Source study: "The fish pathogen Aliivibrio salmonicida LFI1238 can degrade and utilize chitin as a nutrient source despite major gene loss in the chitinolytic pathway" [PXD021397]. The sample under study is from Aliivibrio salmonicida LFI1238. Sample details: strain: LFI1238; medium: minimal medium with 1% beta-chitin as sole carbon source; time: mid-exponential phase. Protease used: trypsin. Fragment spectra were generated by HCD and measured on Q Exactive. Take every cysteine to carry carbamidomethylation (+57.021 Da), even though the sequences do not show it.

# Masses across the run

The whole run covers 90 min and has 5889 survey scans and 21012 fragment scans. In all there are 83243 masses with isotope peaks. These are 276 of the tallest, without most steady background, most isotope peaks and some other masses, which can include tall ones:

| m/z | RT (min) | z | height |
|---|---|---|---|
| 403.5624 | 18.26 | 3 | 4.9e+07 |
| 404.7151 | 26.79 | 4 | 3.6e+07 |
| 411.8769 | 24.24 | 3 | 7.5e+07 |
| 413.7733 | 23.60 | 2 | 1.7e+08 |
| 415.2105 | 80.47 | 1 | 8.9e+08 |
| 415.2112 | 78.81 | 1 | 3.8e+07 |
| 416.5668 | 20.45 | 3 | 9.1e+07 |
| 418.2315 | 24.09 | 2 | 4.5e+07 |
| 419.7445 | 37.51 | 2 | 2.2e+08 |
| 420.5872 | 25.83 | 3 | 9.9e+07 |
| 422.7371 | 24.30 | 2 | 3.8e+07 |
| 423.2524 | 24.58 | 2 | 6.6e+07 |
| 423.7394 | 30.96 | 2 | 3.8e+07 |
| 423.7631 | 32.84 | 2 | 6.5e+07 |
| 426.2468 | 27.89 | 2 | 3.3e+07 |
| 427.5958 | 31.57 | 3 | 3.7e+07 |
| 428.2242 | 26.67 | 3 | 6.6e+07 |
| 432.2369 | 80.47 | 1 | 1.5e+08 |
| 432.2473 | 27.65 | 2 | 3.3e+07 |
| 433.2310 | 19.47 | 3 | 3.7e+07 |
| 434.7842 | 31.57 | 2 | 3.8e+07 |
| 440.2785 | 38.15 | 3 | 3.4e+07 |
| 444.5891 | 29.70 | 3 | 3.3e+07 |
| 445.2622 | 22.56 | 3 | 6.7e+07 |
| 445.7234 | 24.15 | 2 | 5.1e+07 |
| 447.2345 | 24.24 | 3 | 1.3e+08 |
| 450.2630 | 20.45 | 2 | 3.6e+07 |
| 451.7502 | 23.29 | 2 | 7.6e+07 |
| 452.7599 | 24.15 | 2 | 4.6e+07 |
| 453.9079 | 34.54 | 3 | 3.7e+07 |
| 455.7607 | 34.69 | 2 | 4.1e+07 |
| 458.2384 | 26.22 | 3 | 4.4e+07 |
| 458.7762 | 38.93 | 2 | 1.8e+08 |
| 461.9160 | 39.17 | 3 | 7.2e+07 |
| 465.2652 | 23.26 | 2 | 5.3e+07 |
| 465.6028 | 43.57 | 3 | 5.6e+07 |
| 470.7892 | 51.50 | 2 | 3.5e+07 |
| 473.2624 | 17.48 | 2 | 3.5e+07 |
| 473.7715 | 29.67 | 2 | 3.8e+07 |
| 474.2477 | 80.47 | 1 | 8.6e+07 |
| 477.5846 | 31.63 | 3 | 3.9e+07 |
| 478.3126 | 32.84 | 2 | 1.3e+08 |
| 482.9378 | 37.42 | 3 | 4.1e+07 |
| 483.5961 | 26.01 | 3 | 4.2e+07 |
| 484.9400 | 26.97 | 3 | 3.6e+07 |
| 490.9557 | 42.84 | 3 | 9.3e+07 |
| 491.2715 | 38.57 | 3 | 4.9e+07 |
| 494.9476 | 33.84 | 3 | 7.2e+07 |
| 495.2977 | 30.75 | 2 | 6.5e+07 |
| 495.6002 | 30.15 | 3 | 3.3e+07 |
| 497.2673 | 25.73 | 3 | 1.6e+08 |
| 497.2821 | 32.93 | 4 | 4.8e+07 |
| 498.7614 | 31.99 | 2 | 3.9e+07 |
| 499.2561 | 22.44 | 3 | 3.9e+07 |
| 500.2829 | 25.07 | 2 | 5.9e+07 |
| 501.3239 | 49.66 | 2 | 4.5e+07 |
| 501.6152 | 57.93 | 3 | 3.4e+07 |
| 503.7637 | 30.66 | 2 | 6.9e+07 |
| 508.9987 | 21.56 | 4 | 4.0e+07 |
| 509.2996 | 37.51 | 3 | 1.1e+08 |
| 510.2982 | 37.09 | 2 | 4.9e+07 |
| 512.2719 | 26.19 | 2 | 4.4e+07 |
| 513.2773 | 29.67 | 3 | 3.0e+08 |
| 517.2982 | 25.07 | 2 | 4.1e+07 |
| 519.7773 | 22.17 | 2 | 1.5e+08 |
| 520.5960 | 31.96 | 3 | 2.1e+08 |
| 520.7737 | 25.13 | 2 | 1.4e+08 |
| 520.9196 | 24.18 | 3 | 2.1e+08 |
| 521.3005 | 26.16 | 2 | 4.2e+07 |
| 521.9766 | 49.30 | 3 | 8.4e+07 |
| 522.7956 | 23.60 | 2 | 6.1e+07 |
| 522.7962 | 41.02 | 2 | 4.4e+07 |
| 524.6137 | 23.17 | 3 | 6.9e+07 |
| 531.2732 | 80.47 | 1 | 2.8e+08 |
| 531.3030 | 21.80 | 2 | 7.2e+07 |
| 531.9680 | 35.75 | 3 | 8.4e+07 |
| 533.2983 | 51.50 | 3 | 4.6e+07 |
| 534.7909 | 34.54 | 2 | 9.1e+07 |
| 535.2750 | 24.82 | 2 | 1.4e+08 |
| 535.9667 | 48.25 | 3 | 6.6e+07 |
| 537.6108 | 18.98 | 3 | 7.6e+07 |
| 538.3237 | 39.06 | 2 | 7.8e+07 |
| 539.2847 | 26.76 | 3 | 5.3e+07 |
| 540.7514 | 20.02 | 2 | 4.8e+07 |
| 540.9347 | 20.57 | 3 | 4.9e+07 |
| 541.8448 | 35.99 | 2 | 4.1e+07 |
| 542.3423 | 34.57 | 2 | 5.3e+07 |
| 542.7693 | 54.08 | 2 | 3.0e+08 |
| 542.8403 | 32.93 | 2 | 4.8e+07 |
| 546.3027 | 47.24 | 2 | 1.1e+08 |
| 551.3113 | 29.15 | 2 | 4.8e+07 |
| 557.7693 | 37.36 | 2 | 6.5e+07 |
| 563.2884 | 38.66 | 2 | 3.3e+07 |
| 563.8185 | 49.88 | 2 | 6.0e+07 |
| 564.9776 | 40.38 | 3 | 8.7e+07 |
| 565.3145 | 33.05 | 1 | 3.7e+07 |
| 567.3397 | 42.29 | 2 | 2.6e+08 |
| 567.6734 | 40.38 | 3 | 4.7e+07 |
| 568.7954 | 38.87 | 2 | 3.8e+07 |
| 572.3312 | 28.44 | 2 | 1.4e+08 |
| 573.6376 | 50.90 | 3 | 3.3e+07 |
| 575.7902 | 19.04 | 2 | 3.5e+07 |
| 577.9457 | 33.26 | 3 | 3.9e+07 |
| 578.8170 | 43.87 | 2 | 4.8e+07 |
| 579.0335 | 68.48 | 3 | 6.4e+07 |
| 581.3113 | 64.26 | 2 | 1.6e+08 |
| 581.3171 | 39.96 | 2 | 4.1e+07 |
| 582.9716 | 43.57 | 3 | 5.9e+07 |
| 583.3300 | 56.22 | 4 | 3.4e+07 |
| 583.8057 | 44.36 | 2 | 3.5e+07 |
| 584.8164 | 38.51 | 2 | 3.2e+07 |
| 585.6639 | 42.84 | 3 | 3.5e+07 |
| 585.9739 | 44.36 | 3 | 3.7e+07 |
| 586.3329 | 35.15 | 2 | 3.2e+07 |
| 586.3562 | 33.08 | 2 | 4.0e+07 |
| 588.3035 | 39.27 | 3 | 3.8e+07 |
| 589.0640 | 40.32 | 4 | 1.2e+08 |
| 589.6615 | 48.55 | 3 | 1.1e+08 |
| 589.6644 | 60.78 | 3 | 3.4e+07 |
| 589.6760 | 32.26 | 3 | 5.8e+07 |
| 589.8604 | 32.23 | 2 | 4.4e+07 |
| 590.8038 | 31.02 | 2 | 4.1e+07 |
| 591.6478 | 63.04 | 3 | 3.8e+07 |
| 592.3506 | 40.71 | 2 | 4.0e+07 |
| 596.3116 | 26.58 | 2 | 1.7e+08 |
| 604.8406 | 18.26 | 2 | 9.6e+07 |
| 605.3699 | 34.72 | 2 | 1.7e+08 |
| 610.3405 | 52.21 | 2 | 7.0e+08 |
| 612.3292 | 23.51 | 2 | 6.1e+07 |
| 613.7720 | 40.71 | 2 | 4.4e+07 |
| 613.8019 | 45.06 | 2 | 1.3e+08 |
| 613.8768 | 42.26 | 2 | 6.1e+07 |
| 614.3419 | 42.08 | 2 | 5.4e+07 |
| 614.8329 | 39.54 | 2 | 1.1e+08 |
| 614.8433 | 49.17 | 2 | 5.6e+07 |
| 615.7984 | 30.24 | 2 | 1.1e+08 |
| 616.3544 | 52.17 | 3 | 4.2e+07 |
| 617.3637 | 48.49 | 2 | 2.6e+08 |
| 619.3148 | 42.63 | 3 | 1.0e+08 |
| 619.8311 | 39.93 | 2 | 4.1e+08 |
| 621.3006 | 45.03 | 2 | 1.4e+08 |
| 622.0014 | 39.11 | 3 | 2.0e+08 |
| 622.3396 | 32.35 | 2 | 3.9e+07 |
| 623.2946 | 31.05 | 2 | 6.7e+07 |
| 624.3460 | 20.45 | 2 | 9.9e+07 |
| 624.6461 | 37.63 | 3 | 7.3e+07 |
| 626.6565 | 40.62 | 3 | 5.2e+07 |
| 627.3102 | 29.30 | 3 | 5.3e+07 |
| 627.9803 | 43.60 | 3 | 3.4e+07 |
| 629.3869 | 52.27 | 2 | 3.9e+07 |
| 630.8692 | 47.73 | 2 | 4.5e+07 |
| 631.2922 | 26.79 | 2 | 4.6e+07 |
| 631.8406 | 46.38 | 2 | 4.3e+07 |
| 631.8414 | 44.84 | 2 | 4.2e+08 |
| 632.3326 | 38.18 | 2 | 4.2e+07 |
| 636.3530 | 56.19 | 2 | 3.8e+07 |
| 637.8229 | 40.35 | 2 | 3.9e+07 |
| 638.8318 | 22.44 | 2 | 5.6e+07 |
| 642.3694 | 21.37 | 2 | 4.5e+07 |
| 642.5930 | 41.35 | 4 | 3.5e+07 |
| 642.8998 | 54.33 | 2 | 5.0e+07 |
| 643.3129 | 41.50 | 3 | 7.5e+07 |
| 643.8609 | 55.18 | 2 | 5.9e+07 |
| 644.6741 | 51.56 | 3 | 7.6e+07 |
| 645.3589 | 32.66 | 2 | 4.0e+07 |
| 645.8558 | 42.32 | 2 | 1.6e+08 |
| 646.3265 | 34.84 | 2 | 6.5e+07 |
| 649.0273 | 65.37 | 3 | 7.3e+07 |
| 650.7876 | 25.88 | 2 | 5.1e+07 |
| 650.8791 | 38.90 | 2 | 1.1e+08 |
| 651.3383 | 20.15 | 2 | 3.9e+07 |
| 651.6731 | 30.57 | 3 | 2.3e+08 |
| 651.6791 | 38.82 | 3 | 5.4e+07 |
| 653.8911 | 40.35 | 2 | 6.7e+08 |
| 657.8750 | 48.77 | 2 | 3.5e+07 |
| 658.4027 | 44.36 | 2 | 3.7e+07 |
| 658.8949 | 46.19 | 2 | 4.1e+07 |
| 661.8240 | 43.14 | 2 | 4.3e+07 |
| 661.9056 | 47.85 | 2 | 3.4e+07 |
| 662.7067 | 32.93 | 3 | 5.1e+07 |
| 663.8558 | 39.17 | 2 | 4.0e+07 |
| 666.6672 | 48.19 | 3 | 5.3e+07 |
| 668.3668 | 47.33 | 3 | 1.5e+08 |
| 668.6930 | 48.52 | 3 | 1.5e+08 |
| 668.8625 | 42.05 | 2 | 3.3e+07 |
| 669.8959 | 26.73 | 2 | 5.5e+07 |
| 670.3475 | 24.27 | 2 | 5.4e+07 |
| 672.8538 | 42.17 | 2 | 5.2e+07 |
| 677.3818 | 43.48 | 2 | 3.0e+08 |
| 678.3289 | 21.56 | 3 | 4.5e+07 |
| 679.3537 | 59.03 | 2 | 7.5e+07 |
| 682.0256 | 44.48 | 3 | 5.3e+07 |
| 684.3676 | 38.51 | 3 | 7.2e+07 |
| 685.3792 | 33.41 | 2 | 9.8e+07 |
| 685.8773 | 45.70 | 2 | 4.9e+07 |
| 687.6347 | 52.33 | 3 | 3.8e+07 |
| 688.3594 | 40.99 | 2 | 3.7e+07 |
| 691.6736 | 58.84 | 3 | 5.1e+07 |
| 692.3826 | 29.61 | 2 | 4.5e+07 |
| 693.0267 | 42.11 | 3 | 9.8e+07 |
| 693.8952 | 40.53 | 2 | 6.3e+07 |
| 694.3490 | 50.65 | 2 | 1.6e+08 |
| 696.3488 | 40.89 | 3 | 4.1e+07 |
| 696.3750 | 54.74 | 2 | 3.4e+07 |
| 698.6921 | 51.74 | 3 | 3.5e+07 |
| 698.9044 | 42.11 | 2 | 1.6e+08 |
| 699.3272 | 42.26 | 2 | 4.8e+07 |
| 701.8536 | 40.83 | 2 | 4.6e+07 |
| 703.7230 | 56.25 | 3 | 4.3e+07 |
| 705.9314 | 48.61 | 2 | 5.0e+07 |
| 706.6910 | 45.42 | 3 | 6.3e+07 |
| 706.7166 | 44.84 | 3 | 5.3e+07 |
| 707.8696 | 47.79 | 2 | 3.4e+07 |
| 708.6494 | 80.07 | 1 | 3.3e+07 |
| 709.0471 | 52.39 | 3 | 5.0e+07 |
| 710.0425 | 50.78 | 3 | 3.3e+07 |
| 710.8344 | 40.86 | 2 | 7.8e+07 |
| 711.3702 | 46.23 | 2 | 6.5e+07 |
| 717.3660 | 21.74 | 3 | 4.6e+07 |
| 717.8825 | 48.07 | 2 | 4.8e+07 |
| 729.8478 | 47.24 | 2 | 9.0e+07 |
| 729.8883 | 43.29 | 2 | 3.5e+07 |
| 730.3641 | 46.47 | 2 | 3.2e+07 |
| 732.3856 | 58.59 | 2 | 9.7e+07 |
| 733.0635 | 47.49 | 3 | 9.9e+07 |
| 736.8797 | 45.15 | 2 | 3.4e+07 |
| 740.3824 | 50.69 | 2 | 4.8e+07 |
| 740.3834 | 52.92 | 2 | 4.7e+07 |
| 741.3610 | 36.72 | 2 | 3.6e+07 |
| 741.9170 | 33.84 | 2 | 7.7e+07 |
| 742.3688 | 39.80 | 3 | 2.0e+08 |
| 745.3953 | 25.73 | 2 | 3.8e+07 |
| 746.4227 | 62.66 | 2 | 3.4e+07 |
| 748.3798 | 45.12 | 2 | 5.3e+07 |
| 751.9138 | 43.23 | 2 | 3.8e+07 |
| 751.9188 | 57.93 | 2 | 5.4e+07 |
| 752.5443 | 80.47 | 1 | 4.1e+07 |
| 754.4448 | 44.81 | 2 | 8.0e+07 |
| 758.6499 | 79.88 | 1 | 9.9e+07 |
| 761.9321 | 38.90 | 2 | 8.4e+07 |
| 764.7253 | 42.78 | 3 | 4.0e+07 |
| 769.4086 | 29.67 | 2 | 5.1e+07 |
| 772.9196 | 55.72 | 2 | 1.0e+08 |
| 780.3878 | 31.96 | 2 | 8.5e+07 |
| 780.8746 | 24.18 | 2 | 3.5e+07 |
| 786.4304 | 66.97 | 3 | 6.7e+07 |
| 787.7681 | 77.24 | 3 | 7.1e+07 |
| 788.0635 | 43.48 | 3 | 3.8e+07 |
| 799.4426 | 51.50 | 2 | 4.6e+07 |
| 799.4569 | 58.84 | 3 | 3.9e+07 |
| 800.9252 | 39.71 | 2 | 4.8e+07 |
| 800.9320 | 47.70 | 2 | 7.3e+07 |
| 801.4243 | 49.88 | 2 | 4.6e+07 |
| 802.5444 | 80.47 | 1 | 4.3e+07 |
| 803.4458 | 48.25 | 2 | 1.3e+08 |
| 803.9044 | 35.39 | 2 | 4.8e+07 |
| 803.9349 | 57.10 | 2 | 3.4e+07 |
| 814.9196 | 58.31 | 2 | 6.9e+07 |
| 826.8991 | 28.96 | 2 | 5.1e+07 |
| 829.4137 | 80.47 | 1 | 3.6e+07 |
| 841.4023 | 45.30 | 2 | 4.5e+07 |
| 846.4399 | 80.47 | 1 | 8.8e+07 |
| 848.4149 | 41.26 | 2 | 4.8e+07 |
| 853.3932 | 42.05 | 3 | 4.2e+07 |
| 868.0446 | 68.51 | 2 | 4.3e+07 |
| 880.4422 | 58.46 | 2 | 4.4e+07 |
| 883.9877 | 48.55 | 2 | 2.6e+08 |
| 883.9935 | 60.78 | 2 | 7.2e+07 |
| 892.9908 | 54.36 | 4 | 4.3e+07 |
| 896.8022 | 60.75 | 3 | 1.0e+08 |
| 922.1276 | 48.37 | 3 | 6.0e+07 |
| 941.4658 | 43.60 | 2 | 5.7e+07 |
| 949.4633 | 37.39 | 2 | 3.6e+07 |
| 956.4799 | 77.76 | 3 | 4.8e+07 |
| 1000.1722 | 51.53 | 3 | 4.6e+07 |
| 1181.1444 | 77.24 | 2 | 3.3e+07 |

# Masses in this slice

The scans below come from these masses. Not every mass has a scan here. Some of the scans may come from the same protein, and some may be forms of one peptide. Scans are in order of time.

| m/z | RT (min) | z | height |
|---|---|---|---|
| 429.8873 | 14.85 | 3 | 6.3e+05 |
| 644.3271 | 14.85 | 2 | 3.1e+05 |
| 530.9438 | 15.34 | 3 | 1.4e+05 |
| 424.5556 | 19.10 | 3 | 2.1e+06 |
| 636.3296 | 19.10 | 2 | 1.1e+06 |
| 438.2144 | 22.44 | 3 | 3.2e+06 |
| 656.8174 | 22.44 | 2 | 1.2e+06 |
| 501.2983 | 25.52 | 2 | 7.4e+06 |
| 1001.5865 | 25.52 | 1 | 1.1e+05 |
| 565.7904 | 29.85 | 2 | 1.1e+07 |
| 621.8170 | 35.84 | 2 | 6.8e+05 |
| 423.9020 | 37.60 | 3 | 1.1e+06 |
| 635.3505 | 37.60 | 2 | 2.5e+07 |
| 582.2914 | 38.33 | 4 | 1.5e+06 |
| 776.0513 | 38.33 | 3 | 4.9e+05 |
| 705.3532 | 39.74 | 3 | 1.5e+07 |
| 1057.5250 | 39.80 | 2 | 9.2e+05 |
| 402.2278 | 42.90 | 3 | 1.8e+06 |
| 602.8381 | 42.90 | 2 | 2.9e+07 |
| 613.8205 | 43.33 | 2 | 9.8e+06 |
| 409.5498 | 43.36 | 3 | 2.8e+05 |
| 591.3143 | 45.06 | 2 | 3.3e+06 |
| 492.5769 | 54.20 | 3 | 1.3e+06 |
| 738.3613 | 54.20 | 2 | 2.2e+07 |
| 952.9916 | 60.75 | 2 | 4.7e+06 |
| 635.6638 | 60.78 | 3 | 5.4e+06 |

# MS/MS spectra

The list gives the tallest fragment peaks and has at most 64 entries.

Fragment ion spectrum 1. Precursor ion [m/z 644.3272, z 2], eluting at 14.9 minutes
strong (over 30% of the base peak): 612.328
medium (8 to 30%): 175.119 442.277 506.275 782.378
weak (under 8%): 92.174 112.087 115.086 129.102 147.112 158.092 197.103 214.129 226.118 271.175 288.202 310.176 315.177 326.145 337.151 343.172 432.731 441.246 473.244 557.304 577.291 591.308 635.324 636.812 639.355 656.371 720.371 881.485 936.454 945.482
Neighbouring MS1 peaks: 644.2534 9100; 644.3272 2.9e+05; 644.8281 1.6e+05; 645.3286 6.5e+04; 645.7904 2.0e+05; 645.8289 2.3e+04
Shortlist:
1. GREPQVDAM[Oxidation]LR (99%)
Protein: oligopeptidase A (prlC, B6EP81)
Peaks accounted for: 175.119 = y1, 288.202 = y2, 506.275 = y4, 720.371 = y6, 945.482 = y8, 473.244 = y8++, 214.129 = b2, 343.172 = b3, 782.378 = b7, 158.092 = y1-NH3, 271.175 = y2-NH3, 442.277 = y4-CH4SO, 557.304 = y5-CH4SO, 656.371 = y6-CH4SO, 881.485 = y8-CH4SO, 441.246 = y8-CH4SO++, 197.103 = b2-NH3, 326.145 = b3-NH3, 936.454 = b9-CH4SO, 315.177 = a3, 612.328 = p-CH4SO++, 635.324 = p-H2O++, 112.087 = Imm-R-NH3

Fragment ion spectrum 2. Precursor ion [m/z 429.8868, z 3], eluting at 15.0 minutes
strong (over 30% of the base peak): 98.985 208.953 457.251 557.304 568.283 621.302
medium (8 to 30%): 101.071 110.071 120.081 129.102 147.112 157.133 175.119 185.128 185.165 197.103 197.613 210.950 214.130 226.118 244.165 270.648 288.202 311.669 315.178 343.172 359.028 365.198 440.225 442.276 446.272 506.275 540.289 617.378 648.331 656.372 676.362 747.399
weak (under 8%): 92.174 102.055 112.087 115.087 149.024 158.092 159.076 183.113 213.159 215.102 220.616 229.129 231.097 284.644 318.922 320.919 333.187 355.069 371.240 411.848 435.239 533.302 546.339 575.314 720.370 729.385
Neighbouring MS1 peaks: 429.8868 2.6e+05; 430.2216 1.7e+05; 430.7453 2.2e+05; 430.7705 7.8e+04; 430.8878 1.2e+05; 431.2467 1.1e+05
The same neutral mass as scan 1, at another charge and at about the same time. The peaks in common include scan 1's b2, b3, y1, y2, y4 and y6.
Shortlist:
1. GREPQVDAM[Oxidation]LR (99%)
Protein: oligopeptidase A (prlC, B6EP81)
Peaks accounted for: 175.119 = y1, 288.202 = y2, 435.239 = y3, 506.275 = y4, 621.302 = y5, 720.370 = y6, 214.130 = b2, 343.172 = b3, 440.225 = b4, 220.616 = b4++, 568.283 = b5, 284.644 = b5++, 158.092 = y1-NH3, 371.240 = y3-CH4SO, 442.276 = y4-CH4SO, 557.304 = y5-CH4SO, 656.372 = y6-CH4SO, 197.103 = b2-NH3, 315.178 = a3, 540.289 = a5, 101.071 = Imm-Q, 102.055 = Imm-E, 112.087 = Imm-R-NH3
Another precursor seems to contribute: IATEIASR (2+, m/z 430.75): 185.128 = b2, 333.187 = y3, 446.272 = y4, 575.314 = y5, 676.362 = y6, 747.399 = y7

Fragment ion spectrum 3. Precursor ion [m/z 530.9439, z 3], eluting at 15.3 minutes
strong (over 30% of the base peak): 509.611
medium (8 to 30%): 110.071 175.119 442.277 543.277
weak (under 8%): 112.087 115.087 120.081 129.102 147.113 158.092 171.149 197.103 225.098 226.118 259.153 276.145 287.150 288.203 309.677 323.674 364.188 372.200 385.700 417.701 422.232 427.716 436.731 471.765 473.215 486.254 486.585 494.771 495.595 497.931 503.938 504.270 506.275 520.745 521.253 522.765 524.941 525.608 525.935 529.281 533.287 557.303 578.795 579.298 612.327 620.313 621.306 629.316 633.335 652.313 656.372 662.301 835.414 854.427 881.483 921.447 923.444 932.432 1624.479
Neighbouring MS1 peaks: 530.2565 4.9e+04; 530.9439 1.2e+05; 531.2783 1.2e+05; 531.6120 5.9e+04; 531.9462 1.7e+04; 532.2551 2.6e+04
Compared with scan 1, this peptide measures about 303.17 Da heavier. Recurring here: that scan's y1, y2 and y4.
Shortlist:
1. FRGREPQVDAM[Oxidation]LR (99%)
Protein: oligopeptidase A (prlC, B6EP81)
Peaks accounted for: 175.119 = y1, 288.203 = y2, 506.275 = y4, 621.306 = y5, 259.153 = b4++, 323.674 = b5++, 372.200 = b6++, 543.277 = b9++, 578.795 = b10++, 652.313 = b11++, 158.092 = y1-NH3, 442.277 = y4-CH4SO, 557.303 = y5-CH4SO, 656.372 = y6-CH4SO, 881.483 = y8-CH4SO, 287.150 = b2-NH3, 629.316 = b5-NH3, 854.427 = b7-NH3, 427.716 = b7-NH3++, 509.611 = p-CH4SO+++, 524.941 = p-H2O+++, 112.087 = Imm-R-NH3, 120.081 = Imm-F

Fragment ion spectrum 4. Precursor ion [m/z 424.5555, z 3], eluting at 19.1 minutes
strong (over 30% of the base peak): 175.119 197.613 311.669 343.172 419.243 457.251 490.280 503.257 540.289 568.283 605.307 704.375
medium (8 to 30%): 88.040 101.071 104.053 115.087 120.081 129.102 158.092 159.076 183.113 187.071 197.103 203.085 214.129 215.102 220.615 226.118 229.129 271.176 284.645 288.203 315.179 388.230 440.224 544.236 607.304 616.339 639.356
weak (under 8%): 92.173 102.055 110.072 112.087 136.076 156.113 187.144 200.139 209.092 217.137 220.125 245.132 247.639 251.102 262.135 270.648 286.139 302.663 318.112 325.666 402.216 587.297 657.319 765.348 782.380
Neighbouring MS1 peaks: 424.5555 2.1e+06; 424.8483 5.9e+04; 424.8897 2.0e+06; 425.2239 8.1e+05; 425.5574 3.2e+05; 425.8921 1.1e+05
Relative to scan 2, this peptide measures about 15.99 Da lighter. The peaks in common include scan 2's b2, b3, b4, b4++, b5, b5++, y1 and y2. Moved by the same mass: that scan's y3 to 419.243, y4 to 490.280, y5 to 605.307, y6 to 704.375.
Shortlist:
1. GREPQVDAMLR (99%)
Protein: oligopeptidase A (prlC, B6EP81)
Peaks accounted for: 175.119 = y1, 288.203 = y2, 419.243 = y3, 490.280 = y4, 605.307 = y5, 704.375 = y6, 214.129 = b2, 343.172 = b3, 440.224 = b4, 220.615 = b4++, 568.283 = b5, 284.645 = b5++, 782.380 = b7, 158.092 = y1-NH3, 271.176 = y2-NH3, 402.216 = y3-NH3, 587.297 = y5-H2O, 197.103 = b2-NH3, 325.666 = b6-NH3++, 765.348 = b7-NH3, 315.179 = a3, 540.289 = a5, 159.076 = internal-DA-CO, 187.071 = internal-DA, 203.085 = internal-AM, 215.102 = internal-VD, 217.137 = internal-ML-CO, 226.118 = internal-PQ, 245.132 = internal-ML, 286.139 = internal-VDA, 318.112 = internal-DAM, 88.040 = Imm-D, 101.071 = Imm-Q, 102.055 = Imm-E, 104.053 = Imm-M, 112.087 = Imm-R-NH3

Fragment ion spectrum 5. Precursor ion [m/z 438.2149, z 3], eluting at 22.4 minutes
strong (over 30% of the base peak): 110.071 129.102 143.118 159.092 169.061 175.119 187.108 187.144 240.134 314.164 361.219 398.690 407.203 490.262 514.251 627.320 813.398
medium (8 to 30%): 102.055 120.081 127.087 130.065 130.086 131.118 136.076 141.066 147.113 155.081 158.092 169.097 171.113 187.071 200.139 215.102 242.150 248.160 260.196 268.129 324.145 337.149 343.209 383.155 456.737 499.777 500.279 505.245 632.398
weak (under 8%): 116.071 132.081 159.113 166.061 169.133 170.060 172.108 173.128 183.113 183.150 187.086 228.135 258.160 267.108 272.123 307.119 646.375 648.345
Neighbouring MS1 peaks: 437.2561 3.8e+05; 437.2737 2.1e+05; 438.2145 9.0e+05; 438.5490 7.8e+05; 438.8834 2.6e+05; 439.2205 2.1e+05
Shortlist:
1. EGVDVWHESVR (99%)
Protein: oligopeptidase A (prlC, B6EP81)
Peaks accounted for: 175.119 = y1, 361.219 = y3, 490.262 = y4, 627.320 = y5, 314.164 = y5++, 813.398 = y6, 407.203 = y6++, 456.737 = y7++, 514.251 = y8++, 187.071 = b2, 158.092 = y1-NH3, 343.209 = y3-H2O, 172.108 = y3-H2O++, 398.690 = y6-NH3++, 505.245 = y8-H2O++, 169.061 = b2-H2O, 268.129 = b3-H2O, 383.155 = b4-H2O, 102.055 = a1, 159.113 = internal-SV-CO, 169.097 = internal-SV-H2O, 187.108 = internal-SV, 215.102 = internal-VD, 267.108 = internal-HE, 272.123 = internal-GVD, 324.145 = internal-WH, 110.071 = Imm-H, 159.092 = Imm-W

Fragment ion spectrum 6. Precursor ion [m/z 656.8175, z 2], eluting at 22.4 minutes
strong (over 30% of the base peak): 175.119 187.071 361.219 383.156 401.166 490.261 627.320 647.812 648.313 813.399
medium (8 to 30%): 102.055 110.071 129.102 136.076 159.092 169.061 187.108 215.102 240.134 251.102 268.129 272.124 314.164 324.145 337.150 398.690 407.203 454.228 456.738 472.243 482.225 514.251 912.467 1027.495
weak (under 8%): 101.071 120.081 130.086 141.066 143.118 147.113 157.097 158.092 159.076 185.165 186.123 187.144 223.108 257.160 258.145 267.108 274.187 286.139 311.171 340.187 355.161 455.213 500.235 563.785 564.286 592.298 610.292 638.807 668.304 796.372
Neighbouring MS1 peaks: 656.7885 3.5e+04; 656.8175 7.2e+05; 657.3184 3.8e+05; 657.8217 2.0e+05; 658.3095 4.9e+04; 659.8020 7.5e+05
Same neutral mass as scan 5, at another charge and at about the same time. The peaks in common include that scan's y3, y4, y5, y5++, y6, y6++, y7++ and y8++.
Shortlist:
1. EGVDVWHESVR (99%)
Protein: oligopeptidase A (prlC, B6EP81)
Peaks accounted for: 175.119 = y1, 274.187 = y2, 361.219 = y3, 490.261 = y4, 627.320 = y5, 314.164 = y5++, 813.399 = y6, 407.203 = y6++, 912.467 = y7, 456.738 = y7++, 1027.495 = y8, 514.251 = y8++, 563.785 = y9++, 592.298 = y10++, 187.071 = b2, 286.139 = b3, 401.166 = b4, 500.235 = b5, 158.092 = y1-NH3, 257.160 = y2-NH3, 610.292 = y5-NH3, 796.372 = y6-NH3, 398.690 = y6-NH3++, 169.061 = b2-H2O, 268.129 = b3-H2O, 383.156 = b4-H2O, 482.225 = b5-H2O, 668.304 = b6-H2O, 102.055 = a1, 159.076 = a2, 258.145 = a3, 472.243 = a5, 647.812 = p-H2O++, 129.102 = internal-GV-CO, 157.097 = internal-GV, 187.108 = internal-SV, 215.102 = internal-VD, 267.108 = internal-HE, 272.124 = internal-GVD, 324.145 = internal-WH, 110.071 = Imm-H, 159.092 = Imm-W, 564.286 = y9++ 13C, 648.313 = p-H2O++ 13C

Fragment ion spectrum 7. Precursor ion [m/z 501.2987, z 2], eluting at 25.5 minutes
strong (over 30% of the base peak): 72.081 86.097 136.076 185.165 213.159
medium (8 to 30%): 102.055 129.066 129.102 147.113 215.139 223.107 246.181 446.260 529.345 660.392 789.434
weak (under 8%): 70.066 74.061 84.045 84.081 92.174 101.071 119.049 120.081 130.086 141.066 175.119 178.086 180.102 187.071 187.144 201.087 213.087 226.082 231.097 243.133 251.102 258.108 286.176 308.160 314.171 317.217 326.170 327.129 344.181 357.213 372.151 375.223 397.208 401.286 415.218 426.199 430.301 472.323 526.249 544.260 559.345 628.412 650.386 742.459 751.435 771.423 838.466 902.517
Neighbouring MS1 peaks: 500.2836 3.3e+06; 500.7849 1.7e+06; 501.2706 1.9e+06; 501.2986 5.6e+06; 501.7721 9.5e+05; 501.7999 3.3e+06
Shortlist:
1. VLETLAEVK (99%)
Protein: oligopeptidase A (prlC, B6EP81)
Peaks accounted for: 147.113 = y1, 246.181 = y2, 375.223 = y3, 446.260 = y4, 559.345 = y5, 660.392 = y6, 789.434 = y7, 902.517 = y8, 213.159 = b2, 129.102 = y1-H2O, 130.086 = y1-NH3, 357.213 = y3-H2O, 771.423 = y7-H2O, 185.165 = a2, 187.144 = internal-TL-CO, 201.087 = internal-AE, 213.087 = internal-ET-H2O, 215.139 = internal-TL, 231.097 = internal-ET, 243.133 = internal-LE, 286.176 = internal-TLA, 314.171 = internal-LAE, 326.170 = internal-LET-H2O, 344.181 = internal-LET, 415.218 = internal-ETLA, 72.081 = Imm-V, 74.061 = Imm-T, 84.045 = Imm-E-H2O, 84.081 = Imm-K-NH3, 86.097 = Imm-L/I, 102.055 = Imm-E
Another precursor seems to contribute: AGENVGALLR (2+, m/z 500.28): 129.066 = b2, 175.119 = y1, 258.108 = b3, 372.151 = b4, 401.286 = y3, 472.323 = y4, 529.345 = y5, 628.412 = y6, 742.459 = y7

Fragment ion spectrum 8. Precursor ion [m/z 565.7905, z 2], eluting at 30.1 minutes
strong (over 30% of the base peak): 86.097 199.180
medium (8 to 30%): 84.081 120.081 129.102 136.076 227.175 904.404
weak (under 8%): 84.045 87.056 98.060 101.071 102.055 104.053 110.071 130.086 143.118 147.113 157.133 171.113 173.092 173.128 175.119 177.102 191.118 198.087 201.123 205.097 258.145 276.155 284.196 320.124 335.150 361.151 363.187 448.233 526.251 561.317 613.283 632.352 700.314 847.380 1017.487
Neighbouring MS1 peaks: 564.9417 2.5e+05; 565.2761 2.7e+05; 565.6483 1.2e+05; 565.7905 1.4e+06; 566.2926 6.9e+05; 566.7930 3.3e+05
Shortlist:
1. LLGFSSYSEK (99%)
Protein: oligopeptidase A (prlC, B6EP81)
Peaks accounted for: 147.113 = y1, 276.155 = y2, 363.187 = y3, 526.251 = y4, 613.283 = y5, 700.314 = y6, 847.380 = y7, 904.404 = y8, 1017.487 = y9, 227.175 = b2, 284.196 = b3, 129.102 = y1-H2O, 130.086 = y1-NH3, 258.145 = y2-H2O, 199.180 = a2, 143.118 = internal-LG-CO, 171.113 = internal-LG, 177.102 = internal-GF-CO, 205.097 = internal-GF, 84.045 = Imm-E-H2O, 84.081 = Imm-K-NH3, 86.097 = Imm-L/I, 102.055 = Imm-E, 120.081 = Imm-F, 136.076 = Imm-Y

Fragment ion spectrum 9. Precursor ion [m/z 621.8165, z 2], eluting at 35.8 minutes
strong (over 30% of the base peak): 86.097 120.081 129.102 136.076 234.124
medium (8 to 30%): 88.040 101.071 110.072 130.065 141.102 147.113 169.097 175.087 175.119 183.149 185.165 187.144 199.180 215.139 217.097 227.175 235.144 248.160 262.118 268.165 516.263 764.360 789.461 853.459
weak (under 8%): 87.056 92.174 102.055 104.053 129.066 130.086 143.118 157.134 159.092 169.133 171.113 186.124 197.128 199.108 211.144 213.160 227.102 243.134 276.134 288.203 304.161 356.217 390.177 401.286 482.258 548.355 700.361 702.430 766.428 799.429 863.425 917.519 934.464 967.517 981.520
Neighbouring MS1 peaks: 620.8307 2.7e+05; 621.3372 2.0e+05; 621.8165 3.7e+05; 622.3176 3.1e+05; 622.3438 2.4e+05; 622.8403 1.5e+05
Shortlist:
1. NFQSAM[Oxidation]FILR (99%)
Protein: oligopeptidase A (prlC, B6EP81)
Peaks accounted for: 175.119 = y1, 288.203 = y2, 401.286 = y3, 548.355 = y4, 766.428 = y6, 853.459 = y7, 981.520 = y8, 262.118 = b2, 390.177 = b3, 702.430 = y6-CH4SO, 789.461 = y7-CH4SO, 917.519 = y8-CH4SO, 482.258 = y8-H2O++, 87.056 = a1, 234.124 = a2, 86.097 = Imm-L/I, 101.071 = Imm-Q, 104.053 = Imm-M, 120.081 = Imm-F

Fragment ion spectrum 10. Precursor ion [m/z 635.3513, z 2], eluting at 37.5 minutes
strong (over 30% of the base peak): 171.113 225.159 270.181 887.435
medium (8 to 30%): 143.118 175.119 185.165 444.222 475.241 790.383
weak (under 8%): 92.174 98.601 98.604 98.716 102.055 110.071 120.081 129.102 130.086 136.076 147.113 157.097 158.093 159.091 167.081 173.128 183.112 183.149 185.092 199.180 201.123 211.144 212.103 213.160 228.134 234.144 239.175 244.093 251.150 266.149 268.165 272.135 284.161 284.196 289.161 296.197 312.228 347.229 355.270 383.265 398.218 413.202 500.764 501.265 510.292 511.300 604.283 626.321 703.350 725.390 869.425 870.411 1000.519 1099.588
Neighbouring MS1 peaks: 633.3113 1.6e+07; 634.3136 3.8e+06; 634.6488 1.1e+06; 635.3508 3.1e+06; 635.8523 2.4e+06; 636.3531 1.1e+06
Shortlist:
1. VAVLPSVEWNR (99%)
Protein: oligopeptidase A (prlC, B6EP81)
Peaks accounted for: 175.119 = y1, 289.161 = y2, 475.241 = y3, 604.283 = y4, 703.350 = y5, 790.383 = y6, 887.435 = y7, 444.222 = y7++, 1000.519 = y8, 500.764 = y8++, 1099.588 = y9, 171.113 = b2, 270.181 = b3, 383.265 = b4, 158.093 = y1-NH3, 272.135 = y2-NH3, 869.425 = y7-H2O, 870.411 = y7-NH3, 143.118 = a2, 355.270 = a4, 157.097 = internal-PS-CO, 167.081 = internal-PS-H2O, 183.149 = internal-LP-CO, 185.092 = internal-PS, 185.165 = internal-VL-CO, 211.144 = internal-LP, 213.160 = internal-VL, 266.149 = internal-PSV-H2O, 284.161 = internal-PSV, 284.196 = internal-AVL, 413.202 = internal-PSVE, 102.055 = Imm-E, 159.091 = Imm-W, 501.265 = y8++ 13C

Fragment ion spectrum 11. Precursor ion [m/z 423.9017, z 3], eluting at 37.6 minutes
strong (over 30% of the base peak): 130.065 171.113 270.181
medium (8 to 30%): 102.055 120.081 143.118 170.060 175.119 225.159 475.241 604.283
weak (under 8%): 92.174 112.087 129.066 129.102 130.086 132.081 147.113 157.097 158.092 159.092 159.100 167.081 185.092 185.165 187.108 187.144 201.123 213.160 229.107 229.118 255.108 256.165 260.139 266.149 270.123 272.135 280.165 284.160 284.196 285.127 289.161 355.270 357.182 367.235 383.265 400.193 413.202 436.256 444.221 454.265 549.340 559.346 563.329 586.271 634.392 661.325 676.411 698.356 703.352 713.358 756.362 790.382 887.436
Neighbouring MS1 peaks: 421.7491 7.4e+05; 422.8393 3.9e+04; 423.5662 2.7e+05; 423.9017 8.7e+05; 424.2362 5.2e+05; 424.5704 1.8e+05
Same neutral mass as scan 10, at another charge and at about the same time. The peaks in common include scan 10's y1, y2, y3, y4, y5, y6, y7 and y7++.
Shortlist:
1. VAVLPSVEWNR (99%)
Protein: oligopeptidase A (prlC, B6EP81)
Peaks accounted for: 175.119 = y1, 289.161 = y2, 475.241 = y3, 604.283 = y4, 703.352 = y5, 790.382 = y6, 887.436 = y7, 444.221 = y7++, 171.113 = b2, 270.181 = b3, 383.265 = b4, 158.092 = y1-NH3, 272.135 = y2-NH3, 586.271 = y4-H2O, 549.340 = b6-H2O, 143.118 = a2, 355.270 = a4, 157.097 = internal-PS-CO, 167.081 = internal-PS-H2O, 185.092 = internal-PS, 185.165 = internal-VL-CO, 187.108 = internal-SV, 201.123 = internal-VE-CO, 213.160 = internal-VL, 229.118 = internal-VE, 266.149 = internal-PSV-H2O, 284.160 = internal-PSV, 284.196 = internal-AVL, 413.202 = internal-PSVE, 102.055 = Imm-E, 112.087 = Imm-R-NH3, 159.092 = Imm-W

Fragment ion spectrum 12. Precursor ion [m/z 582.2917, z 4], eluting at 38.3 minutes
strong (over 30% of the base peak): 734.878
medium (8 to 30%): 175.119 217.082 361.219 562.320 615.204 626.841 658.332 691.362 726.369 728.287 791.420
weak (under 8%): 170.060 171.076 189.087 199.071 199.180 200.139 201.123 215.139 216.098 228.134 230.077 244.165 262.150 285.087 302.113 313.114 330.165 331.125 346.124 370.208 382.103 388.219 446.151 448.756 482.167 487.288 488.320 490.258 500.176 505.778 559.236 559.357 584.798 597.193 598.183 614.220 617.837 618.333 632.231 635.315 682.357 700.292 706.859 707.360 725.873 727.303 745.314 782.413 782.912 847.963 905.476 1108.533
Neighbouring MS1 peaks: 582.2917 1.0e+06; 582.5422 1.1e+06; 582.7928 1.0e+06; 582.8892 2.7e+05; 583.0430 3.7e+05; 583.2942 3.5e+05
Shortlist:
1. WDNTDLISEELNLRHEVSR (99%)
Protein: oligopeptidase A (prlC, B6EP81)
Peaks accounted for: 175.119 = y1, 262.150 = y2, 361.219 = y3, 490.258 = y4, 448.756 = y7++, 505.778 = y8++, 562.320 = y9++, 626.841 = y10++, 691.362 = y11++, 734.878 = y12++, 791.420 = y13++, 847.963 = y14++, 905.476 = y15++, 302.113 = b2, 632.231 = b5, 745.314 = b6, 617.837 = y10-H2O++, 618.333 = y10-NH3++, 682.357 = y11-H2O++, 725.873 = y12-H2O++, 726.369 = y12-NH3++, 782.413 = y13-H2O++, 782.912 = y13-NH3++, 500.176 = b4-NH3, 614.220 = b5-H2O, 615.204 = b5-NH3, 727.303 = b6-H2O, 728.287 = b6-NH3, 189.087 = internal-TD-CO, 199.071 = internal-TD-H2O, 200.139 = internal-LN-CO, 201.123 = internal-IS, 216.098 = internal-NT, 217.082 = internal-TD, 228.134 = internal-LN, 230.077 = internal-DN, 313.114 = internal-DNT-H2O, 330.165 = internal-TDL, 331.125 = internal-DNT, 346.124 = internal-SEE, 446.151 = internal-DNTD

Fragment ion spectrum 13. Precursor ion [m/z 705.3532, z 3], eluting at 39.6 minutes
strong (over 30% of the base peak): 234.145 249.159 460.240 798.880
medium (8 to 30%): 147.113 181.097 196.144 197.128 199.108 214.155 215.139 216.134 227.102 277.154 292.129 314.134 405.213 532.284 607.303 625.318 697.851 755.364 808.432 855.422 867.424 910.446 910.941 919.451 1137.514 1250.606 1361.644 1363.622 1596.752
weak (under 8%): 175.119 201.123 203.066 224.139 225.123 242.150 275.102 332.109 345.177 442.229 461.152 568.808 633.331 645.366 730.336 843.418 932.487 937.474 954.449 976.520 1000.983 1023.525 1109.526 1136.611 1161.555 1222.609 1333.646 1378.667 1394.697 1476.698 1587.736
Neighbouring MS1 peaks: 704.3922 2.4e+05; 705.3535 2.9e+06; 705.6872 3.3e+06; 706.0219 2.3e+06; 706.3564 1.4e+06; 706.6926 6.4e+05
Shortlist:
1. LYQISDEELRPYFPESK (99%)
Protein: oligopeptidase A (prlC, B6EP81)
Peaks accounted for: 147.113 = y1, 234.145 = y2, 460.240 = y4, 607.303 = y5, 867.424 = y7, 1023.525 = y8, 1136.611 = y9, 568.808 = y9++, 633.331 = y10++, 1394.697 = y11, 697.851 = y11++, 755.364 = y12++, 1596.752 = y13, 798.880 = y13++, 855.422 = y14++, 919.451 = y15++, 1000.983 = y16++, 277.154 = b2, 405.213 = b3, 216.134 = y2-H2O, 345.177 = y3-H2O, 442.229 = y4-H2O, 910.446 = y15-H2O++, 910.941 = y15-NH3++, 249.159 = a2, 199.108 = internal-PE-CO, 201.123 = internal-IS, 203.066 = internal-SD, 214.155 = internal-QI-CO, 227.102 = internal-PE, 242.150 = internal-QI, 292.129 = internal-YQ, 314.134 = internal-PES, 332.109 = internal-SDE, 461.152 = internal-SDEE
Another precursor seems to contribute: DLGNM[Oxidation]PPNVANPAYLASQAR (3+, m/z 705.68): 175.119 = y1, 532.284 = y5, 645.366 = y6, 808.432 = y7, 976.520 = y9

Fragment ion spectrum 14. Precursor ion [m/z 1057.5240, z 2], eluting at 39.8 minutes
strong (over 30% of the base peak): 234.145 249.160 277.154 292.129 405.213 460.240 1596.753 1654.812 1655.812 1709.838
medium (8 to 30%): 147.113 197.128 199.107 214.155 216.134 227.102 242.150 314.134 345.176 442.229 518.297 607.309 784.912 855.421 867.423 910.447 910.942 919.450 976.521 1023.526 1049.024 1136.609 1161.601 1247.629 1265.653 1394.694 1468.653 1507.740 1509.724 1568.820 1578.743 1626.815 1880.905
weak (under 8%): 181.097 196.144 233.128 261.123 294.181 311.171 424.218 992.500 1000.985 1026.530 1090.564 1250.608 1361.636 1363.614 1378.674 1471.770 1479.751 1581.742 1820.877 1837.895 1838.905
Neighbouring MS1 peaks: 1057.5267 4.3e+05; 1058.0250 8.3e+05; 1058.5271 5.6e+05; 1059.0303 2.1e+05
The same neutral mass as scan 13, in a different charge state and at about the same time. Shared peaks include scan 13's y7, y8, y9, y11, y13, y14++, y15++ and y16++.
Shortlist:
1. LYQISDEELRPYFPESK (99%)
Protein: oligopeptidase A (prlC, B6EP81)
Peaks accounted for: 147.113 = y1, 234.145 = y2, 460.240 = y4, 607.309 = y5, 867.423 = y7, 1023.526 = y8, 1136.609 = y9, 1265.653 = y10, 1394.694 = y11, 1509.724 = y12, 1596.753 = y13, 1709.838 = y14, 855.421 = y14++, 1837.895 = y15, 919.450 = y15++, 1000.985 = y16++, 277.154 = b2, 405.213 = b3, 518.297 = b4, 1247.629 = b10, 1507.740 = b12, 1654.812 = b13, 1880.905 = b15, 216.134 = y2-H2O, 345.176 = y3-H2O, 442.229 = y4-H2O, 1578.743 = y13-H2O, 1820.877 = y15-NH3, 910.447 = y15-H2O++, 910.942 = y15-NH3++, 249.160 = a2, 1479.751 = a12, 1626.815 = a13, 199.107 = internal-PE-CO, 214.155 = internal-QI-CO, 227.102 = internal-PE, 233.128 = internal-PY-CO, 242.150 = internal-QI, 261.123 = internal-PY, 292.129 = internal-YQ, 314.134 = internal-PES, 1655.812 = b13 13C, 1838.905 = y15 13C

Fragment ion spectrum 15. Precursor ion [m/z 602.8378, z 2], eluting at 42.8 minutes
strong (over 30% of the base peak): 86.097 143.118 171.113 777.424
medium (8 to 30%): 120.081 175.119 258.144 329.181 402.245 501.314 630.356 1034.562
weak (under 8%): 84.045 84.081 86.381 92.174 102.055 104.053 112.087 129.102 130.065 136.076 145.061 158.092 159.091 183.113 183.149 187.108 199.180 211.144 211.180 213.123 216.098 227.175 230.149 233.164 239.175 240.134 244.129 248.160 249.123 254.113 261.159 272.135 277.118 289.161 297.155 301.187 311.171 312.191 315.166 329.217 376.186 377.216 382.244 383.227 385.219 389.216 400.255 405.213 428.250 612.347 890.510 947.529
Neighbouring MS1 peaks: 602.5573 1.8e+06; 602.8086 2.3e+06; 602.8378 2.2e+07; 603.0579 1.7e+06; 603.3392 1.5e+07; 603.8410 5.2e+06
Shortlist:
1. AVSGLFEVLNR (99%)
Protein: oligopeptidase A (prlC, B6EP81)
Peaks accounted for: 175.119 = y1, 289.161 = y2, 402.245 = y3, 501.314 = y4, 630.356 = y5, 777.424 = y6, 389.216 = y6++, 890.510 = y7, 947.529 = y8, 1034.562 = y9, 171.113 = b2, 258.144 = b3, 315.166 = b4, 428.250 = b5, 158.092 = y1-NH3, 272.135 = y2-NH3, 385.219 = y3-NH3, 612.347 = y5-H2O, 240.134 = b3-H2O, 297.155 = b4-H2O, 143.118 = a2, 230.149 = a3, 400.255 = a5, 145.061 = internal-SG, 187.108 = internal-VS, 233.164 = internal-LF-CO, 244.129 = internal-VSG, 249.123 = internal-FE-CO, 261.159 = internal-LF, 277.118 = internal-FE, 376.186 = internal-FEV, 405.213 = internal-SGLF, 84.045 = Imm-E-H2O, 86.097 = Imm-L/I, 102.055 = Imm-E, 112.087 = Imm-R-NH3, 120.081 = Imm-F

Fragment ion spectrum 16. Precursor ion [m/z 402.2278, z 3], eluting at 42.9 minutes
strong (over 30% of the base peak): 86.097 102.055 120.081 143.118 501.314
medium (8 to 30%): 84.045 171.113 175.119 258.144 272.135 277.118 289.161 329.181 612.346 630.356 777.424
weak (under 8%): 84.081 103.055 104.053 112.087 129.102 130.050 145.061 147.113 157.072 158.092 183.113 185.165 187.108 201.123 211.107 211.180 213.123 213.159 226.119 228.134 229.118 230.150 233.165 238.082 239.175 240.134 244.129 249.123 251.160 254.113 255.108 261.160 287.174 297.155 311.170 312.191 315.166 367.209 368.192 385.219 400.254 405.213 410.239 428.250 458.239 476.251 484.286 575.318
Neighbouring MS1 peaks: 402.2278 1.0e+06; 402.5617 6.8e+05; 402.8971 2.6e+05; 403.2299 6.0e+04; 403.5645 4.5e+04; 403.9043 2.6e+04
The same neutral mass as scan 15, at another charge and at about the same time. The peaks in common include that scan's b3, b4, b5, y1, y2, y4, y5 and y6.
Shortlist:
1. AVSGLFEVLNR (99%)
Protein: oligopeptidase A (prlC, B6EP81)
Peaks accounted for: 175.119 = y1, 289.161 = y2, 501.314 = y4, 251.160 = y4++, 630.356 = y5, 777.424 = y6, 171.113 = b2, 258.144 = b3, 315.166 = b4, 428.250 = b5, 575.318 = b6, 158.092 = y1-NH3, 272.135 = y2-NH3, 385.219 = y3-NH3, 484.286 = y4-NH3, 612.346 = y5-H2O, 240.134 = b3-H2O, 297.155 = b4-H2O, 410.239 = b5-H2O, 143.118 = a2, 230.150 = a3, 400.254 = a5, 145.061 = internal-SG, 185.165 = internal-VL-CO, 187.108 = internal-VS, 201.123 = internal-EV-CO, 211.107 = internal-EV-H2O, 213.159 = internal-VL, 226.119 = internal-VSG-H2O, 228.134 = internal-LN, 229.118 = internal-EV, 233.165 = internal-LF-CO, 244.129 = internal-VSG, 249.123 = internal-FE-CO, 261.160 = internal-LF, 277.118 = internal-FE, 405.213 = internal-SGLF, 84.045 = Imm-E-H2O, 86.097 = Imm-L/I, 102.055 = Imm-E, 112.087 = Imm-R-NH3, 120.081 = Imm-F

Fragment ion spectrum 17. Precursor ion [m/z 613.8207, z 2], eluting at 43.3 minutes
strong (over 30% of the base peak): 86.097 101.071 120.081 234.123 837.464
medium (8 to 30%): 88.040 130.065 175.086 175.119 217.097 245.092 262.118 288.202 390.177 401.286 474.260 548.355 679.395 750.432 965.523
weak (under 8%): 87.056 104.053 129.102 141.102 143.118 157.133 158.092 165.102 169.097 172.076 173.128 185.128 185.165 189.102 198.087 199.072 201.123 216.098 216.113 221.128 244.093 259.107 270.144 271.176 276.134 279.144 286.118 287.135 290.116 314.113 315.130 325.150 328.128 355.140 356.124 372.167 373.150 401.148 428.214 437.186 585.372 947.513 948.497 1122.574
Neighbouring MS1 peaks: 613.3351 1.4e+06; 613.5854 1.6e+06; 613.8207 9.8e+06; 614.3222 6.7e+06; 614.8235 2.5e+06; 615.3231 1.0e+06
Relative to scan 9, this peptide measures about 15.99 Da lighter. The peaks in common include that scan's b2, b3, y1, y2, y3 and y4. Moved by the same mass: scan 9's y6 to 750.432, y7 to 837.464, y8 to 965.523.
Shortlist:
1. NFQSAMFILR (99%)
Protein: oligopeptidase A (prlC, B6EP81)
Peaks accounted for: 175.119 = y1, 288.202 = y2, 401.286 = y3, 548.355 = y4, 679.395 = y5, 750.432 = y6, 837.464 = y7, 965.523 = y8, 262.118 = b2, 390.177 = b3, 158.092 = y1-NH3, 271.176 = y2-NH3, 947.513 = y8-H2O, 948.497 = y8-NH3, 474.260 = y8-H2O++, 245.092 = b2-NH3, 372.167 = b3-H2O, 373.150 = b3-NH3, 87.056 = a1, 234.123 = a2, 198.087 = internal-QS-H2O, 216.098 = internal-QS, 276.134 = internal-FQ, 287.135 = internal-QSA, 290.116 = internal-SAM, 437.186 = internal-SAMF, 86.097 = Imm-L/I, 101.071 = Imm-Q, 104.053 = Imm-M, 120.081 = Imm-F

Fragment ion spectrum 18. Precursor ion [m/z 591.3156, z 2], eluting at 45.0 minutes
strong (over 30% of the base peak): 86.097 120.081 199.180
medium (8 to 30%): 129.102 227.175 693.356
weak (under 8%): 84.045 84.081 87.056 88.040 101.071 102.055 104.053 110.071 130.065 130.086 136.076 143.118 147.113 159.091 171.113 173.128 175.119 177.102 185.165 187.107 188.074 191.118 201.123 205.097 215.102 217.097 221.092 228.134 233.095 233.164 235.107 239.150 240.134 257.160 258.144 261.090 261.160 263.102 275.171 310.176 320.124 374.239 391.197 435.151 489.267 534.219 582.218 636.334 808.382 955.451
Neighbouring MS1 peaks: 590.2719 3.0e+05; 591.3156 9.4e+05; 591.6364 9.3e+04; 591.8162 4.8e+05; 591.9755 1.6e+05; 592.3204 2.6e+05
Shortlist:
1. LLFDGFDVQK (99%)
Protein: DNA-3-methyladenine glycosylase I (tag, B6ES63)
Peaks accounted for: 147.113 = y1, 275.171 = y2, 636.334 = y5, 955.451 = y8, 227.175 = b2, 374.239 = b3, 489.267 = b4, 693.356 = b6, 808.382 = b7, 129.102 = y1-H2O, 130.086 = y1-NH3, 257.160 = y2-H2O, 258.144 = y2-NH3, 199.180 = a2, 177.102 = internal-GF-CO, 187.107 = internal-DV-CO, 205.097 = internal-GF, 215.102 = internal-DV, 228.134 = internal-VQ, 233.164 = internal-LF-CO, 235.107 = internal-FD-CO, 261.160 = internal-LF, 263.102 = internal-FD, 320.124 = internal-FDG, 435.151 = internal-DGFD, 84.045 = Imm-Q-NH3, 84.081 = Imm-K-NH3, 86.097 = Imm-L/I, 88.040 = Imm-D, 101.071 = Imm-Q, 120.081 = Imm-F

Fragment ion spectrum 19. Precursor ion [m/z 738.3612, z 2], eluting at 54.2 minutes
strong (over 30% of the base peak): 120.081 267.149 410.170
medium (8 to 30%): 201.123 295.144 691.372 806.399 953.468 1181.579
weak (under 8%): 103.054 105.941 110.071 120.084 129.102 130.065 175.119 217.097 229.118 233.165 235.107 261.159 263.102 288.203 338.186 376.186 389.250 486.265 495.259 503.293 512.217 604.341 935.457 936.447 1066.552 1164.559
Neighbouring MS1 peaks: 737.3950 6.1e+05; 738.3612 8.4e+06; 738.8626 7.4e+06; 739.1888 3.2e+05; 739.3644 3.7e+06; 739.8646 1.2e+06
Shortlist:
1. FFDIFDSTNTLR (99%)
Protein: oligopeptidase A (prlC, B6EP81)
Peaks accounted for: 175.119 = y1, 288.203 = y2, 389.250 = y3, 503.293 = y4, 604.341 = y5, 691.372 = y6, 806.399 = y7, 953.468 = y8, 1066.552 = y9, 1181.579 = y10, 295.144 = b2, 410.170 = b3, 486.265 = y4-NH3, 935.457 = y8-H2O, 936.447 = y8-NH3, 1164.559 = y10-NH3, 267.149 = a2, 201.123 = internal-DI-CO, 229.118 = internal-DI, 233.165 = internal-IF-CO, 235.107 = internal-FD-CO, 261.159 = internal-IF, 263.102 = internal-FD, 376.186 = internal-FDI, 120.081 = Imm-F

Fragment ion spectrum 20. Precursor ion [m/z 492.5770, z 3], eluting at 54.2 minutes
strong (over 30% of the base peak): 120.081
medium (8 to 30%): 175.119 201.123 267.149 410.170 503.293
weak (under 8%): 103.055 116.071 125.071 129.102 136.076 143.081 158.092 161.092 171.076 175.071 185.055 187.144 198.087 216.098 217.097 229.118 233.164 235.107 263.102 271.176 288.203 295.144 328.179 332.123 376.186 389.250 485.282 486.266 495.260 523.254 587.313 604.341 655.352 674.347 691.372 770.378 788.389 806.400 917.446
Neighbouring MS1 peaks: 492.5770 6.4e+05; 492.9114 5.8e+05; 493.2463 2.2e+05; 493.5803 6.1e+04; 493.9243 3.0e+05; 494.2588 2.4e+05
The same neutral mass as scan 19, at another charge and at about the same time. The peaks in common include that scan's b3, y1, y2, y3, y4, y5, y6 and y7.
Shortlist:
1. FFDIFDSTNTLR (99%)
Protein: oligopeptidase A (prlC, B6EP81)
Peaks accounted for: 175.119 = y1, 288.203 = y2, 389.250 = y3, 503.293 = y4, 604.341 = y5, 691.372 = y6, 806.400 = y7, 295.144 = b2, 410.170 = b3, 523.254 = b4, 158.092 = y1-NH3, 271.176 = y2-NH3, 485.282 = y4-H2O, 486.266 = y4-NH3, 587.313 = y5-NH3, 674.347 = y6-NH3, 788.389 = y7-H2O, 267.149 = a2, 495.260 = a4, 198.087 = internal-TN-H2O, 201.123 = internal-DI-CO, 216.098 = internal-TN, 229.118 = internal-DI, 235.107 = internal-FD-CO, 263.102 = internal-FD, 376.186 = internal-FDI, 120.081 = Imm-F

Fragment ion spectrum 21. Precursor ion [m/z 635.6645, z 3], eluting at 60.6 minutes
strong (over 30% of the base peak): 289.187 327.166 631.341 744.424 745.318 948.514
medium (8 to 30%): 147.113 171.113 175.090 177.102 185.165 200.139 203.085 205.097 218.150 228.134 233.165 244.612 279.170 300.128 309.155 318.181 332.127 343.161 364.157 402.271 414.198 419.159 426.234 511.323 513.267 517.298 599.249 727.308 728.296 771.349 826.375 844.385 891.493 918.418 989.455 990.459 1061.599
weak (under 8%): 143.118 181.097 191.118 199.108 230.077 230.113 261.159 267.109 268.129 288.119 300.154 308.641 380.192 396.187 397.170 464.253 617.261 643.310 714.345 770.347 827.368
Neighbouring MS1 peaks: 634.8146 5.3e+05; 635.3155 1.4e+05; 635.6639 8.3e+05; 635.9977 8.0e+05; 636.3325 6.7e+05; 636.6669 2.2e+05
Shortlist:
1. MAESPTQVLGFLNDLAAK (99%)
Protein: oligopeptidase A (prlC, B6EP81)
Peaks accounted for: 147.113 = y1, 218.150 = y2, 289.187 = y3, 402.271 = y4, 517.298 = y5, 631.341 = y6, 744.424 = y7, 891.493 = y8, 948.514 = y9, 1061.599 = y10, 203.085 = b2, 332.127 = b3, 419.159 = b4, 617.261 = b6, 745.318 = b7, 844.385 = b8, 200.139 = y2-H2O, 599.249 = b6-H2O, 727.308 = b7-H2O, 728.296 = b7-NH3, 826.375 = b8-H2O, 827.368 = b8-NH3, 175.090 = a2, 143.118 = internal-LG-CO, 171.113 = internal-LG, 177.102 = internal-GF-CO, 181.097 = internal-PT-H2O, 199.108 = internal-PT, 205.097 = internal-GF, 228.134 = internal-QV, 230.077 = internal-ND, 230.113 = internal-TQ, 233.165 = internal-FL-CO, 261.159 = internal-FL, 288.119 = internal-AES, 300.154 = internal-DLA, 309.155 = internal-PTQ-H2O, 318.181 = internal-LGF, 327.166 = internal-PTQ, 343.161 = internal-LND, 414.198 = internal-SPTQ, 426.234 = internal-PTQV

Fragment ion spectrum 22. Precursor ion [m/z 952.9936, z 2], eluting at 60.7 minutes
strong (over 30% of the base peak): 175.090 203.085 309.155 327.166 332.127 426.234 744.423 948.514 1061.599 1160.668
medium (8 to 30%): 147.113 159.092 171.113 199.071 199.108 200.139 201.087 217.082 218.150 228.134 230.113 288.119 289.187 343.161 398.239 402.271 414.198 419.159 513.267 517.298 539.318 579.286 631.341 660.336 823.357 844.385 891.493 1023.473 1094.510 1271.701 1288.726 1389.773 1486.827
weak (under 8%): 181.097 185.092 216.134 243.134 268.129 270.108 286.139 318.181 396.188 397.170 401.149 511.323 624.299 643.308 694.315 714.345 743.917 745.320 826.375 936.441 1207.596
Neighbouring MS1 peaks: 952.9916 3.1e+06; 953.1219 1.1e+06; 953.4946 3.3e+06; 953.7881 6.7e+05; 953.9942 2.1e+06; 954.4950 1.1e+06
The same neutral mass as scan 21, in a different charge state and at about the same time. The peaks in common include that scan's y3, y4, y5, y6, y7, y8, y9 and y10.
Shortlist:
1. MAESPTQVLGFLNDLAAK (99%)
Protein: oligopeptidase A (prlC, B6EP81)
Peaks accounted for: 147.113 = y1, 218.150 = y2, 289.187 = y3, 402.271 = y4, 517.298 = y5, 631.341 = y6, 744.423 = y7, 891.493 = y8, 948.514 = y9, 1061.599 = y10, 1160.668 = y11, 1288.726 = y12, 1389.773 = y13, 1486.827 = y14, 743.917 = y14++, 203.085 = b2, 332.127 = b3, 419.159 = b4, 745.320 = b7, 844.385 = b8, 200.139 = y2-H2O, 1271.701 = y12-NH3, 401.149 = b4-H2O, 826.375 = b8-H2O, 175.090 = a2, 171.113 = internal-LG, 181.097 = internal-PT-H2O, 185.092 = internal-SP, 199.071 = internal-ES-H2O, 199.108 = internal-PT, 201.087 = internal-AE, 217.082 = internal-ES, 228.134 = internal-QV, 230.113 = internal-TQ, 268.129 = internal-SPT-H2O, 270.108 = internal-AES-H2O, 286.139 = internal-SPT, 288.119 = internal-AES, 309.155 = internal-PTQ-H2O, 318.181 = internal-LGF, 327.166 = internal-PTQ, 343.161 = internal-LND, 398.239 = internal-QVLG, 414.198 = internal-SPTQ, 426.234 = internal-PTQV, 539.318 = internal-PTQVL
Another precursor seems to contribute: LEMQGDKQAFIDSWIASLEDEQFR (3+, m/z 952.79): 243.134 = b2, 579.286 = y4, 694.315 = y5, 823.357 = y6, 936.441 = y7, 1023.473 = y8, 1094.510 = y9, 1207.596 = y10

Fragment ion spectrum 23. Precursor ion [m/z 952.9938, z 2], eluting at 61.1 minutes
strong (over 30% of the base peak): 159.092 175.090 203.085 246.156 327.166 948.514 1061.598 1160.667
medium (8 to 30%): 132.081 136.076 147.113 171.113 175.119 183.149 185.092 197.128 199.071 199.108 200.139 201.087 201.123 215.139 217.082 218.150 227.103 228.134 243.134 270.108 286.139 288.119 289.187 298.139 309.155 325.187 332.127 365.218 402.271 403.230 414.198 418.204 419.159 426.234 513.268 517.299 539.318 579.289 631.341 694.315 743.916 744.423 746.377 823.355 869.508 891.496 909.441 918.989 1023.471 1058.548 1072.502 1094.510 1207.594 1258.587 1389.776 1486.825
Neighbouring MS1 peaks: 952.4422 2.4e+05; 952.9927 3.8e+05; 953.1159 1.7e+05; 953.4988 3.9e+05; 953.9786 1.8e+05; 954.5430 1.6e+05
Same precursor as scan 22 and at about the same time. Shared peaks include that scan's y7, y8, y9, y10, y11, y13, y14 and y14++.
Shortlist:
1. MAESPTQVLGFLNDLAAK (99%)
Protein: oligopeptidase A (prlC, B6EP81)
Peaks accounted for: 147.113 = y1, 218.150 = y2, 289.187 = y3, 402.271 = y4, 517.299 = y5, 631.341 = y6, 744.423 = y7, 891.496 = y8, 948.514 = y9, 1061.598 = y10, 1160.667 = y11, 1389.776 = y13, 1486.825 = y14, 743.916 = y14++, 203.085 = b2, 332.127 = b3, 419.159 = b4, 200.139 = y2-H2O, 201.123 = y2-NH3, 175.090 = a2, 270.108 = internal-AES-H2O, 286.139 = internal-SPT, 288.119 = internal-AES, 309.155 = internal-PTQ-H2O, 327.166 = internal-PTQ, 414.198 = internal-SPTQ, 426.234 = internal-PTQV, 539.318 = internal-PTQVL
Another precursor seems to contribute: LEMQGDKQAFIDSWIASLEDEQFR (3+, m/z 952.79): 175.119 = y1, 243.134 = b2, 579.289 = y4, 694.315 = y5, 823.355 = y6, 1023.471 = y8, 1094.510 = y9, 1207.594 = y10

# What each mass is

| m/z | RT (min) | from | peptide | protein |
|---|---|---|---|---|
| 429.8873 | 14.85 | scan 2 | GREPQVDAM[Oxidation]LR | prlC |
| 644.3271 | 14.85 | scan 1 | GREPQVDAM[Oxidation]LR | prlC |
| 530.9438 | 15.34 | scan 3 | FRGREPQVDAM[Oxidation]LR | prlC |
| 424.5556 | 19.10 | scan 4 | GREPQVDAMLR | prlC |
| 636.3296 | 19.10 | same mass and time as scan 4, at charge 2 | GREPQVDAMLR | prlC |
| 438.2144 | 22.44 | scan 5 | EGVDVWHESVR | prlC |
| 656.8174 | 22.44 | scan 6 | EGVDVWHESVR | prlC |
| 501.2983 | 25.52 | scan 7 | VLETLAEVK | prlC |
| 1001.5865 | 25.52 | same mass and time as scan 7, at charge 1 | VLETLAEVK | prlC |
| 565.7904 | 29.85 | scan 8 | LLGFSSYSEK | prlC |
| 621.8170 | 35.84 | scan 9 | NFQSAM[Oxidation]FILR | prlC |
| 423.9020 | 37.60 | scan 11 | VAVLPSVEWNR | prlC |
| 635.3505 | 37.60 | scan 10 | VAVLPSVEWNR | prlC |
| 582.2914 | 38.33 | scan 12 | WDNTDLISEELNLRHEVSR | prlC |
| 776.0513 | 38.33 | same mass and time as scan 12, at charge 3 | WDNTDLISEELNLRHEVSR | prlC |
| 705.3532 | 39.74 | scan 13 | LYQISDEELRPYFPESK | prlC |
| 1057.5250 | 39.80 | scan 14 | LYQISDEELRPYFPESK | prlC |
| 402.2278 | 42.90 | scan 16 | AVSGLFEVLNR | prlC |
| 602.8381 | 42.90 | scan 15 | AVSGLFEVLNR | prlC |
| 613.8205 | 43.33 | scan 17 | NFQSAMFILR | prlC |
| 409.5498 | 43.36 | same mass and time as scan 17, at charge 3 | NFQSAMFILR | prlC |
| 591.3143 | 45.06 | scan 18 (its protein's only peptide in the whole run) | LLFDGFDVQK | tag (rests on one peptide) |
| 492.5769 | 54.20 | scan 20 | FFDIFDSTNTLR | prlC |
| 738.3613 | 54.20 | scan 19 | FFDIFDSTNTLR | prlC |
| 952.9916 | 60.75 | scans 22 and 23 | MAESPTQVLGFLNDLAAK | prlC |
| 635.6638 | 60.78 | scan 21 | MAESPTQVLGFLNDLAAK | prlC |

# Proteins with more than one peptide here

- Scans 1, 2, 3, 4, 5, 6, 7, 8, 9, 10, 11, 12, 13, 14, 15, 16, 17, 19, 20, 21, 22 and 23: 12 peptides of oligopeptidase A (prlC, B6EP81). These scans cover residues 253-281, 287-304, 345-372, 382-404, 541-550, 573-581, 584-594 and 662-674 of its 680 residues.